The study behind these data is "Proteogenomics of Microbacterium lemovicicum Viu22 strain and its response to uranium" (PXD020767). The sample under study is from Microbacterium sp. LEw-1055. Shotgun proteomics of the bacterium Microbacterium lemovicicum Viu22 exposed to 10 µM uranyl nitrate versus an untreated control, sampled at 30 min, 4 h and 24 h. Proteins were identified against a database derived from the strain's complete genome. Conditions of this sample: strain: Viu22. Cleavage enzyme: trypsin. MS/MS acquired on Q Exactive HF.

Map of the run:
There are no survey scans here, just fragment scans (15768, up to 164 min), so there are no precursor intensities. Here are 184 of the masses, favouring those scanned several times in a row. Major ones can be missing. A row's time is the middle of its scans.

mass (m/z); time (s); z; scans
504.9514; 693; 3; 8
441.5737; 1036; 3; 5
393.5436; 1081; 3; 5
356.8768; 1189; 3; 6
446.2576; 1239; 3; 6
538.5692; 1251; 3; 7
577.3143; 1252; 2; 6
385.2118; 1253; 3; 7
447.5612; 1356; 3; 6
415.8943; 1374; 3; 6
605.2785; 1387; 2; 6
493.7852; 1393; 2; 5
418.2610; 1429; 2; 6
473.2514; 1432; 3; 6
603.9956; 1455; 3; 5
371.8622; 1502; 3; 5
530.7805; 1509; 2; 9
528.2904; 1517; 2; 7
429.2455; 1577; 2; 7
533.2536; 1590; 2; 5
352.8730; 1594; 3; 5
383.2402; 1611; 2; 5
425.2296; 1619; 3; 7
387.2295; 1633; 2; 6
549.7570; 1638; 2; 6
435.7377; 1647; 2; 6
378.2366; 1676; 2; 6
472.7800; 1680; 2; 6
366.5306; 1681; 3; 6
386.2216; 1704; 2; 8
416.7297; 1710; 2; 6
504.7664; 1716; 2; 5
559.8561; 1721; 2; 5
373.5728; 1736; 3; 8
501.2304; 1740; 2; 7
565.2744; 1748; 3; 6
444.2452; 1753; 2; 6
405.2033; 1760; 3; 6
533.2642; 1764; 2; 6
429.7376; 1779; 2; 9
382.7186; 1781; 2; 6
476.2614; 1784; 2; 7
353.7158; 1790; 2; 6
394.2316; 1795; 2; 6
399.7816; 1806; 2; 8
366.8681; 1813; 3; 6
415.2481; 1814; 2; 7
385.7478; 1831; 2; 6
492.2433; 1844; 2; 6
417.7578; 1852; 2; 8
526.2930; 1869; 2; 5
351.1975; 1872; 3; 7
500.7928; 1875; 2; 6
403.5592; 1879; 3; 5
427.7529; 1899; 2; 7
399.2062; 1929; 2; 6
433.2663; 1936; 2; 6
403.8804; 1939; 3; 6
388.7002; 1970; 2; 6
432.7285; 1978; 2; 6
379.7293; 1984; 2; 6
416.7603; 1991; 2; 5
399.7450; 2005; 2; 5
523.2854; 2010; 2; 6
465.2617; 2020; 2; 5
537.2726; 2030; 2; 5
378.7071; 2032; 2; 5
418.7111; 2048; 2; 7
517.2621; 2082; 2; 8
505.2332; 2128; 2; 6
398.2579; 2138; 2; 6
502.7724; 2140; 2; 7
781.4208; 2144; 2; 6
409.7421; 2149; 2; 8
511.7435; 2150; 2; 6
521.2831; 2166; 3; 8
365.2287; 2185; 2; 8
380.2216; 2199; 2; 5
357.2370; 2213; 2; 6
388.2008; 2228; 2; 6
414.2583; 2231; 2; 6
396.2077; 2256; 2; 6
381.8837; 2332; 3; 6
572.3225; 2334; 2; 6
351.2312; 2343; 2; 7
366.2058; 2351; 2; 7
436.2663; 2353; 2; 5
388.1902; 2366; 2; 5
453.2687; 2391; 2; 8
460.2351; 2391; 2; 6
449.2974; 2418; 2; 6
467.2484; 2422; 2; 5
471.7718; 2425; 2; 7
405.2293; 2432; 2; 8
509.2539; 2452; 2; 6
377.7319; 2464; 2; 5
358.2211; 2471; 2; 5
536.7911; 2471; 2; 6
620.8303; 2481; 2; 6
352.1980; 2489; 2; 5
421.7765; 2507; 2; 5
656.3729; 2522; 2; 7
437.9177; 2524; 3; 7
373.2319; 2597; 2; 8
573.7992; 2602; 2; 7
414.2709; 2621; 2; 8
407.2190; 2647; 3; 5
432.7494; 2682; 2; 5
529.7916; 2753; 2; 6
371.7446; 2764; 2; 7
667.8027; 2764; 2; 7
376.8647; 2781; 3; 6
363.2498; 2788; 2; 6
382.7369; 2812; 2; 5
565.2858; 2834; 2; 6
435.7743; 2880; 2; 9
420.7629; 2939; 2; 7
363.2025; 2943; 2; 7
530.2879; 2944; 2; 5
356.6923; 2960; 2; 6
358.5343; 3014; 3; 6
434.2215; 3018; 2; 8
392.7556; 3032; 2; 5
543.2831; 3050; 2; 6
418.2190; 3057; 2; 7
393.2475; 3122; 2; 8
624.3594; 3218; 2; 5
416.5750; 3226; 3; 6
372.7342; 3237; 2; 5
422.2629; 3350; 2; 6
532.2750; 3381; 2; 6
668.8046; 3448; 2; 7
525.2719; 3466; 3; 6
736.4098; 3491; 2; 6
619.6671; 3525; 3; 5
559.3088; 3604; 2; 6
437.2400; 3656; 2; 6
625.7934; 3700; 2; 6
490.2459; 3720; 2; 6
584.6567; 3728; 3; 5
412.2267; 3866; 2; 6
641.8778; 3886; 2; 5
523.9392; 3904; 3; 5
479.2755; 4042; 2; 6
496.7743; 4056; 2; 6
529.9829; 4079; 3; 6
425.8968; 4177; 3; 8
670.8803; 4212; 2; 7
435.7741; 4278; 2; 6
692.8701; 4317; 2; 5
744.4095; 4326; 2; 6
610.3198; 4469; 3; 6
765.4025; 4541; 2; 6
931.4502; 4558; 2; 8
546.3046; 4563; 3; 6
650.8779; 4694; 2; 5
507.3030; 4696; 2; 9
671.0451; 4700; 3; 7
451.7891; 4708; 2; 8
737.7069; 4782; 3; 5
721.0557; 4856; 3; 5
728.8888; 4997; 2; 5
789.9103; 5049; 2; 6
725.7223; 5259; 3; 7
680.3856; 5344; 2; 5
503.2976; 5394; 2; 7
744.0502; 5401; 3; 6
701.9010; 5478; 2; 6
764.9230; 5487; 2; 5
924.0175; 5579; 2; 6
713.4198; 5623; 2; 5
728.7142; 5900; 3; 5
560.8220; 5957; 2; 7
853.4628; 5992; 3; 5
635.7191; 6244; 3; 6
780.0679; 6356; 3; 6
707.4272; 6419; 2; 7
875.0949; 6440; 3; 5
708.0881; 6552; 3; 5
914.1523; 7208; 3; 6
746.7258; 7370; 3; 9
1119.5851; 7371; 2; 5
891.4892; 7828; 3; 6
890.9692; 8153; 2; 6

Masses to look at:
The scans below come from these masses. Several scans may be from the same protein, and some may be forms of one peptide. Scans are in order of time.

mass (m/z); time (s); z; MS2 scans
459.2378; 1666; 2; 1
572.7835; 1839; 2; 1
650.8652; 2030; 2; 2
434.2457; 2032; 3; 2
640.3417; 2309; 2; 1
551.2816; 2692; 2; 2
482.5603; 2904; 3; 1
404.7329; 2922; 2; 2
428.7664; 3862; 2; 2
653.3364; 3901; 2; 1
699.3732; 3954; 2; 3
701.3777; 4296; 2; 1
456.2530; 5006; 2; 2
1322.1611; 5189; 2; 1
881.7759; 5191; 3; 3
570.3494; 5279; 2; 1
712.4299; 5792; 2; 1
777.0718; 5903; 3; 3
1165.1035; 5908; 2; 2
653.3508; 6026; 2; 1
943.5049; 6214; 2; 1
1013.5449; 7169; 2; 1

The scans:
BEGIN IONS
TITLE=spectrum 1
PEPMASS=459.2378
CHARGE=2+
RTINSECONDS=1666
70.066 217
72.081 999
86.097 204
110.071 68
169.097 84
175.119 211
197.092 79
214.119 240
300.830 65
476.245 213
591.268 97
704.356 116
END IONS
Top hit: VNLDATER (confidence 0.99)
Assignments:
72.081 → V immonium
214.119 → b2
476.245 → y4
175.119 → y1
86.097 → L/I immonium
704.356 → y6
591.268 → y5
197.092 → b2-NH3

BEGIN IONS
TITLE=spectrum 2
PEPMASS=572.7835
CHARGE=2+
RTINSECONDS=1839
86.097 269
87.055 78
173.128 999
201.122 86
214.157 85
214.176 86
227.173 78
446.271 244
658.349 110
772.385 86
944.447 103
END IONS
Top hit: SIGDNPDAVTR (confidence 0.90)
Assignments:
173.128 → a2
86.097 → L/I immonium
446.271 → y4
658.349 → y6
944.447 → y9
772.385 → y7
201.122 → b2
87.055 → N immonium

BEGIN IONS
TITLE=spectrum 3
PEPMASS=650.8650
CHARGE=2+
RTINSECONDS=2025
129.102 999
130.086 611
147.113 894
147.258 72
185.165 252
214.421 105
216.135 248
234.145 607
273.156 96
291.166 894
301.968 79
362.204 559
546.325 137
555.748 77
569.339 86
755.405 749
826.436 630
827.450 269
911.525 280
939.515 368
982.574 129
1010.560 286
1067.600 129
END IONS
Top hit: LVRAEADALAGSK (confidence 0.99)
Assignments:
129.102 → y1-H2O
291.166 → y3
147.113 → y1
755.405 → b7
826.436 → b8
130.086 → y1-NH3
234.145 → y2
362.204 → y4
939.515 → b9
1010.560 → b10
911.525 → a9
185.165 → a2
216.135 → y2-H2O
546.325 → y6
982.574 → a10
273.156 → y3-H2O
569.339 → b5

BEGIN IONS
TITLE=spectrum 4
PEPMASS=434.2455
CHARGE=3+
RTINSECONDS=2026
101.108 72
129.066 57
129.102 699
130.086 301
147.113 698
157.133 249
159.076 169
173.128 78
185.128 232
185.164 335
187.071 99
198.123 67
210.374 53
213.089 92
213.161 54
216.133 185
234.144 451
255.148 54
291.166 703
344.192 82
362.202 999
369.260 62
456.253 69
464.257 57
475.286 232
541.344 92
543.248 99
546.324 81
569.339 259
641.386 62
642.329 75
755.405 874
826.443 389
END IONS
The same neutral mass as scan 3, at another charge and at about the same time. The peaks in common include scan 3's b5, b7, b8, y1, y2, y3, y4 and y6.
Top hit: LVRAEADALAGSK (confidence 0.99)
Assignments:
362.202 → y4
755.405 → b7
291.166 → y3
129.102 → y1-H2O
147.113 → y1
234.144 → y2
826.443 → b8
185.164 → a2
130.086 → y1-NH3
569.339 → b5
157.133 → AL-CO internal
185.128 → AL internal
475.286 → y5
216.133 → y2-H2O
159.076 → AD-CO internal
187.071 → AD internal
541.344 → a5
344.192 → y4-H2O
546.324 → y6
101.108 → K immonium
456.253 → VRAE internal
369.260 → b3
129.066 → AG internal
213.161 → b2

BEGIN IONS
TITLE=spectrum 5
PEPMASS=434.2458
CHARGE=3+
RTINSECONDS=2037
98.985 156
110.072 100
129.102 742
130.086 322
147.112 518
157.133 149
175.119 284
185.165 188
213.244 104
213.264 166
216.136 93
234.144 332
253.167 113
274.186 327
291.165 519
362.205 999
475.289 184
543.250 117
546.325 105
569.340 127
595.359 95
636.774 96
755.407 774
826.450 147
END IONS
The same neutral mass as scan 3, in a different charge state and at about the same time. The peaks in common include scan 3's b5, b7, b8, y1, y2, y3, y4 and y6.
Top hit: LVRAEADALAGSK (confidence 0.99)
Assignments:
362.205 → y4
755.407 → b7
129.102 → y1-H2O
291.165 → y3
147.112 → y1
234.144 → y2
130.086 → y1-NH3
185.165 → a2
475.289 → y5
826.450 → b8
569.340 → b5
546.325 → y6
216.136 → y2-H2O

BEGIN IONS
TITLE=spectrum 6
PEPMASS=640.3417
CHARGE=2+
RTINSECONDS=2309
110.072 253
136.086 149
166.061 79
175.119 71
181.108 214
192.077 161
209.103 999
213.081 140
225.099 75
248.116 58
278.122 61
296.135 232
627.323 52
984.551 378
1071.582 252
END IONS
Top hit: AHSPEGLAQTLR (confidence 0.90)
Assignments:
209.103 → b2
984.551 → y9
110.072 → H immonium
1071.582 → y10
296.135 → b3
181.108 → a2
225.099 → HS internal
175.119 → y1
278.122 → b3-H2O

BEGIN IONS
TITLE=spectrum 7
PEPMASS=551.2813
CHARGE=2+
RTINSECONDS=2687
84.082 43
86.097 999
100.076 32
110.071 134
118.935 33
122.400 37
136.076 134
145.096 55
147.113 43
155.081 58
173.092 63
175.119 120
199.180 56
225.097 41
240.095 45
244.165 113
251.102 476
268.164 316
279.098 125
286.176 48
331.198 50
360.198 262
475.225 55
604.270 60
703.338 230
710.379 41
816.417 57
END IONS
Top hit: DYIELHSPK (confidence 0.90) or DYIEIHSPK (confidence 0.10)
Mass alone cannot separate the I and L versions.
Assignments (first sequence):
86.097 → L/I immonium
251.102 → a2
110.071 → H immonium
136.076 → Y immonium
279.098 → b2
244.165 → y2
331.198 → y3
84.082 → K-NH3 immonium
147.113 → y1
225.097 → HS internal
710.379 → y6
Probable co-eluting peptide: ATLLVEDGQR (2+), giving b2 173.092, y1 175.119, b3 286.176, y3 360.198, y4 475.225, y5 604.270, y6 703.338, y7 816.417

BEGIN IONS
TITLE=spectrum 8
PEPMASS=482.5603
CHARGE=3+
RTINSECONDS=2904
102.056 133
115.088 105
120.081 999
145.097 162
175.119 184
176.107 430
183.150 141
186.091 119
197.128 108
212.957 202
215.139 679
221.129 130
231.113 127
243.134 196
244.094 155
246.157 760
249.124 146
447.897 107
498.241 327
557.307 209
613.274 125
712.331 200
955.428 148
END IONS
Top hit: LEFTAGDVDHDAR (confidence 0.99)
Assignments:
120.081 → F immonium
246.157 → y2
215.139 → a2
498.241 → y4
712.331 → y6
243.134 → b2
175.119 → y1
244.094 → AGD internal
955.428 → y9
249.124 → FT internal
102.056 → E immonium
221.129 → FT-CO internal
231.113 → FT-H2O internal
613.274 → y5

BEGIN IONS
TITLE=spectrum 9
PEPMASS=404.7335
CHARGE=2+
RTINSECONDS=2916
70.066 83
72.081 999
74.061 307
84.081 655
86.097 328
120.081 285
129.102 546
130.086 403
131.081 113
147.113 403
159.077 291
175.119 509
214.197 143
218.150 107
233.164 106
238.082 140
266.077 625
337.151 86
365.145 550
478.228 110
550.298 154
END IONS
Top hit: none found

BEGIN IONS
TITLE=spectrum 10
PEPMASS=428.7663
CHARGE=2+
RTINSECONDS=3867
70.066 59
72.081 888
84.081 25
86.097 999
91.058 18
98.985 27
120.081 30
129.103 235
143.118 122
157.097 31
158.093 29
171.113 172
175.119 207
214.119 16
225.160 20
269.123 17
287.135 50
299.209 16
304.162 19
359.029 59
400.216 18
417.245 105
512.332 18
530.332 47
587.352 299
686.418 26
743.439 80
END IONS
Top hit: LGVGILER (confidence 0.99)
Assignments:
86.097 → L/I immonium
72.081 → V immonium
587.352 → y5
129.103 → GV-CO internal
175.119 → y1
171.113 → b2
143.118 → a2
417.245 → y3
743.439 → y7
287.135 → y2-NH3
530.332 → y4
157.097 → GV internal
158.093 → y1-NH3
686.418 → y6
304.162 → y2
400.216 → y3-NH3
214.119 → GVG internal

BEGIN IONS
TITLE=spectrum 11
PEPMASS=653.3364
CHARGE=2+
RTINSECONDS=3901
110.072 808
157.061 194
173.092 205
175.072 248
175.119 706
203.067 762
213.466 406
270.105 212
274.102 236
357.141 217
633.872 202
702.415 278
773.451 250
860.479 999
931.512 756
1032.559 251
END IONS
Top hit: SDATASATALLER (confidence 0.99)
Assignments:
860.479 → y8
203.067 → b2
931.512 → y9
175.119 → y1
702.415 → y6
1032.559 → y10
773.451 → y7
175.072 → a2
274.102 → b3
357.141 → b4-H2O
173.092 → AT internal

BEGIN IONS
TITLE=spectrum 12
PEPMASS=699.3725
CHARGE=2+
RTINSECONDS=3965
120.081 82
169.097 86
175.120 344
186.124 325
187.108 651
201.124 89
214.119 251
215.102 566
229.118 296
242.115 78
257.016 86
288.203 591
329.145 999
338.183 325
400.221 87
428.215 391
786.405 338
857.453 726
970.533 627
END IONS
Top hit: DVNVIASPAQDIR (confidence 0.99)
Assignments:
329.145 → b3
857.453 → y8
187.108 → a2
970.533 → y9
288.203 → y2
215.102 → b2
428.215 → b4
175.120 → y1
786.405 → y7
186.124 → VN-CO internal
229.118 → DI internal
214.119 → VN internal
201.124 → DI-CO internal
400.221 → a4
169.097 → PA internal

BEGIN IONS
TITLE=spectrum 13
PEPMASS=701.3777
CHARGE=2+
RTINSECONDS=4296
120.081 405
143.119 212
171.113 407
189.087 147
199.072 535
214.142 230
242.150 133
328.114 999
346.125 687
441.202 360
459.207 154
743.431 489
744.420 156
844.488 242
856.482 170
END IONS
Top hit: [Acetyl]-SDTLVTPPTTVTK (confidence 0.90)
Assignments:
328.114 → b3-H2O
346.125 → b3
743.431 → y7
441.202 → b4-H2O
844.488 → y8
459.207 → b4

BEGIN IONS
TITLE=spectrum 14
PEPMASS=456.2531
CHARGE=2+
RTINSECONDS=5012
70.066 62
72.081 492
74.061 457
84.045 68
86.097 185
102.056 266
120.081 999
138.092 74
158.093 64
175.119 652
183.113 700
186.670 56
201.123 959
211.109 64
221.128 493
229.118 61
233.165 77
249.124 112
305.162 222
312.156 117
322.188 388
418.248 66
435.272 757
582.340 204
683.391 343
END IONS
Top hit: EVTFLFR (confidence 0.99)
Assignments:
120.081 → F immonium
201.123 → a2
435.272 → y3
175.119 → y1
221.128 → TF-CO internal
72.081 → V immonium
74.061 → T immonium
322.188 → y2
683.391 → y5
102.056 → a1
305.162 → y2-NH3
582.340 → y4
86.097 → L/I immonium
312.156 → b3-H2O
249.124 → TF internal
84.045 → E-H2O immonium
418.248 → y3-NH3
211.109 → b2-H2O
158.093 → y1-NH3
229.118 → b2

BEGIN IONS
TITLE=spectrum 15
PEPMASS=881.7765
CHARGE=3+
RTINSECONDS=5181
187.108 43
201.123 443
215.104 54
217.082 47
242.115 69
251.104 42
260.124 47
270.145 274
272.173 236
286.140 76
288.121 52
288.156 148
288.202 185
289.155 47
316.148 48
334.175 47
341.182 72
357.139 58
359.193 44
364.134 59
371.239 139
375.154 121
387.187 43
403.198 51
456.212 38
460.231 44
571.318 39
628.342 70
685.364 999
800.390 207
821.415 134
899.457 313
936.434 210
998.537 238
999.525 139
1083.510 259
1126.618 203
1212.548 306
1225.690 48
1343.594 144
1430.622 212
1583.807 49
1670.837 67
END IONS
Top hit: SLSATDVADLSGDDAVKVVDGPGGEIR (confidence 0.99)
Assignments:
685.364 → y7
201.123 → b2
899.457 → y9
270.145 → b3-H2O
998.537 → y10
800.390 → y8
1126.618 → y11
288.202 → y2
288.156 → b3
375.154 → SATD internal
286.140 → DVA internal
341.182 → b4-H2O
628.342 → y6
242.115 → SAT-H2O internal
1670.837 → y17
215.104 → DV internal
288.121 → ATD internal
1583.807 → y16
316.148 → TDV internal
1225.690 → y12
260.124 → SAT internal
217.082 → TD internal
359.193 → b4
387.187 → ATDV internal
187.108 → DV-CO internal
Probable co-eluting peptide: AVYSMEFDSYAEVPR (2+), giving y2 272.173, b3 334.175, y3 371.239, y5 571.318, y7 821.415, y9 1083.510, y10 1212.548, y11 1343.594, y12 1430.622

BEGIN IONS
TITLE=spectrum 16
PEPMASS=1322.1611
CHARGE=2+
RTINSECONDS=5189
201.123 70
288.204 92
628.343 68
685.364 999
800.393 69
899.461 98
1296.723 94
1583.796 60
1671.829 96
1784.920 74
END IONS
Same neutral mass as scan 15, at another charge and at about the same time. Shared peaks include that scan's b2, y2, y6, y7, y8, y9 and y16.
Top hit: SLSATDVADLSGDDAVKVVDGPGGEIR (confidence 0.90)
Assignments:
685.364 → y7
899.461 → y9
1296.723 → y13
288.204 → y2
201.123 → b2
800.393 → y8
628.343 → y6
1583.796 → y16

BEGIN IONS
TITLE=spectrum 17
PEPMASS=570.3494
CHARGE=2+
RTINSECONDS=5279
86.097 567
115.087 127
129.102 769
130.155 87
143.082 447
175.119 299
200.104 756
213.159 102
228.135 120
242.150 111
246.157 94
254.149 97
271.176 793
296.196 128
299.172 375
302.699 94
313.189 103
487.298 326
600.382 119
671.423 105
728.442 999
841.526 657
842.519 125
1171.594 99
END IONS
Top hit: AAGVLGAIGAIAR (confidence 0.99)
Assignments:
728.442 → y8
271.176 → a4
200.104 → b3
841.526 → y9
86.097 → L/I immonium
143.082 → b2
299.172 → b4
487.298 → y5
175.119 → y1
115.087 → a2
228.135 → AGV internal
600.382 → y6
242.150 → LGA internal
671.423 → y7
313.189 → AIGA internal
213.159 → VL internal
246.157 → y2

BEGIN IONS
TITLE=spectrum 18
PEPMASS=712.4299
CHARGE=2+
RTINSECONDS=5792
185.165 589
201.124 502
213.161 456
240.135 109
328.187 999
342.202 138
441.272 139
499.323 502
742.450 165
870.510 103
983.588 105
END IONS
Top hit: LVDILQAATPAALK (confidence 0.90)
Assignments:
328.187 → b3
185.165 → a2
499.323 → y5
213.161 → b2
742.450 → y8
441.272 → b4
342.202 → DIL internal
240.135 → PAA internal
983.588 → y10
870.510 → y9

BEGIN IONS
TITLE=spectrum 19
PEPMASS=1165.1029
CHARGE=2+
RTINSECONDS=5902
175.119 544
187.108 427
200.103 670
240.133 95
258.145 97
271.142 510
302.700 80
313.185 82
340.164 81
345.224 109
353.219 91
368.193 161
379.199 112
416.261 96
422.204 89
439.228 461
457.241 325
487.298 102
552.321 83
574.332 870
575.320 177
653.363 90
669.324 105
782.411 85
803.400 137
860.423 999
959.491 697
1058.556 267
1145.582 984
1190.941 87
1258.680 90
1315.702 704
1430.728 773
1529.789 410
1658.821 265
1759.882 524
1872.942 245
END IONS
Top hit: SVAQALTEVDGLSVVGGGDSAAAVR (confidence 0.99)
Assignments:
860.423 → y10
1145.582 → y13
574.332 → y6
1430.728 → y16
1315.702 → y15
959.491 → y11
200.103 → AQ internal
175.119 → y1
1759.882 → y19
271.142 → AQA internal
439.228 → b5-H2O
187.108 → b2
1529.789 → y17
457.241 → b5
1058.556 → y12
1658.821 → y18
368.193 → b4-H2O
803.400 → y9
345.224 → y3
487.298 → y5
258.145 → b3
416.261 → y4
240.133 → b3-H2O
653.363 → b7-H2O
1258.680 → y14
782.411 → b8-H2O
552.321 → b6-H2O
313.185 → QAL internal

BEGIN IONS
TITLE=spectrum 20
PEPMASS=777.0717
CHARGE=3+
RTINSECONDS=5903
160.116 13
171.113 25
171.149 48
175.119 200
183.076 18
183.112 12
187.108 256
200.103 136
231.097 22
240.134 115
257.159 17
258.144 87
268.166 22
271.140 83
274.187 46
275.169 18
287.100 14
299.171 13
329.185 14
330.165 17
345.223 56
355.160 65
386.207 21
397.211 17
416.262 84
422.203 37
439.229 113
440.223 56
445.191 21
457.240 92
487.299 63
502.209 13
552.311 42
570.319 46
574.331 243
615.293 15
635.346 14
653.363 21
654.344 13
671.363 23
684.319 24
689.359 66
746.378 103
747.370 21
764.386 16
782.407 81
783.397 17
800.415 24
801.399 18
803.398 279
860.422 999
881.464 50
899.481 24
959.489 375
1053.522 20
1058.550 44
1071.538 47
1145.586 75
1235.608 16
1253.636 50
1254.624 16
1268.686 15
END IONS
The same neutral mass as scan 19, in a different charge state and at about the same time. Shared peaks include scan 19's y4, y5, y6, y9, y10, y11, y12 and y13.
Top hit: SVAQALTEVDGLSVVGGGDSAAAVR (confidence 0.99)
Assignments:
860.422 → y10
959.489 → y11
803.398 → y9
187.108 → b2
574.331 → y6
175.119 → y1
200.103 → AQ internal
240.134 → b3-H2O
439.229 → b5-H2O
746.378 → y8
457.240 → b5
258.144 → b3
416.262 → y4
271.140 → AQA internal
782.407 → b8-H2O
1145.586 → y13
689.359 → y7
487.299 → y5
345.223 → y3
1253.636 → b13-H2O
881.464 → b9-H2O
1071.538 → b11
274.187 → y2
570.319 → b6
1058.550 → y12
552.311 → b6-H2O
422.203 → y10-NH3²⁺
171.113 → VA internal
899.481 → b9
800.415 → b8
231.097 → TE internal
653.363 → b7-H2O
386.207 → b4
445.191 → TEVD internal
1053.522 → b11-H2O
330.165 → TEV internal
257.159 → y2-NH3
1254.624 → b13-NH3
287.100 → GGGD internal
654.344 → b7-NH3
299.171 → VAQ internal

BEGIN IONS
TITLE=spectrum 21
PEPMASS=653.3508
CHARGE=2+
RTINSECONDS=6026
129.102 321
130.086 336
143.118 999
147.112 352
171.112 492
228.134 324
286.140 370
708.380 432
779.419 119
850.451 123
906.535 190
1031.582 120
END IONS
Top hit: GLGLDAAPAAFFR (confidence 0.90)
Assignments:
143.118 → a2
171.112 → b2
708.380 → y6
286.140 → GLD internal
228.134 → b3
850.451 → y8
779.419 → y7

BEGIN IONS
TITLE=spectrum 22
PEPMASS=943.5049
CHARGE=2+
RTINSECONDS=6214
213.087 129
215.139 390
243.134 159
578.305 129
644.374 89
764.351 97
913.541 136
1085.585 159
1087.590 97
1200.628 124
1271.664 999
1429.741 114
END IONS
Top hit: EILTGTPSPLLADFNAAR (confidence 0.90)
Assignments:
1271.664 → y12
215.139 → a2
243.134 → b2
578.305 → y5
1429.741 → y14
1087.590 → y10

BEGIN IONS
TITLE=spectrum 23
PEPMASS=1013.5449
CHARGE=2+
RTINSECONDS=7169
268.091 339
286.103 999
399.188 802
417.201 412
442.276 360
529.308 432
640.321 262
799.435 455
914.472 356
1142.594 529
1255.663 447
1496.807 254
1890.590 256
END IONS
Top hit: DTSLIQLLEVDQAASPVAR (confidence 0.90)
Assignments:
286.103 → b3-H2O
399.188 → b4-H2O
1142.594 → y11
799.435 → y8
1255.663 → y12
529.308 → y5
417.201 → b4
442.276 → y4
914.472 → y9
640.321 → b6-H2O
1496.807 → y14

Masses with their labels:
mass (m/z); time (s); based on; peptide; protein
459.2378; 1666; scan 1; VNLDATER; -
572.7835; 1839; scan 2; SIGDNPDAVTR; -
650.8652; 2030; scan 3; LVRAEADALAGSK; -
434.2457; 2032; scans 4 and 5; LVRAEADALAGSK; -
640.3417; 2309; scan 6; AHSPEGLAQTLR; -
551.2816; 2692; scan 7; DYIELHSPK; a variant or close relative of aspS
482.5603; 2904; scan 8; LEFTAGDVDHDAR; -
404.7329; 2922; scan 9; unassigned; -
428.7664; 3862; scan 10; LGVGILER; -
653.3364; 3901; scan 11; SDATASATALLER; -
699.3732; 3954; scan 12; DVNVIASPAQDIR; -
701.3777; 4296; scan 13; [Acetyl]-SDTLVTPPTTVTK; -
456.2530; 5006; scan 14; EVTFLFR; a variant or close relative of aspS
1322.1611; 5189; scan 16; SLSATDVADLSGDDAVKVVDGPGGEIR; -
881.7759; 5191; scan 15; SLSATDVADLSGDDAVKVVDGPGGEIR; -
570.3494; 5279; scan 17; AAGVLGAIGAIAR; -
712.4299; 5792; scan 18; LVDILQAATPAALK; -
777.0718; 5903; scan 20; SVAQALTEVDGLSVVGGGDSAAAVR; -
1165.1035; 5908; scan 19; SVAQALTEVDGLSVVGGGDSAAAVR; -
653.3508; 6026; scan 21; GLGLDAAPAAFFR; -
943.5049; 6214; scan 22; EILTGTPSPLLADFNAAR; -
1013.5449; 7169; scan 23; DTSLIQLLEVDQAASPVAR; -

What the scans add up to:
- Scans 7 and 14: 2 peptides of Aspartate--tRNA ligase (aspS, A0A147F8X5, Microbacterium testaceum) or of its close relatives.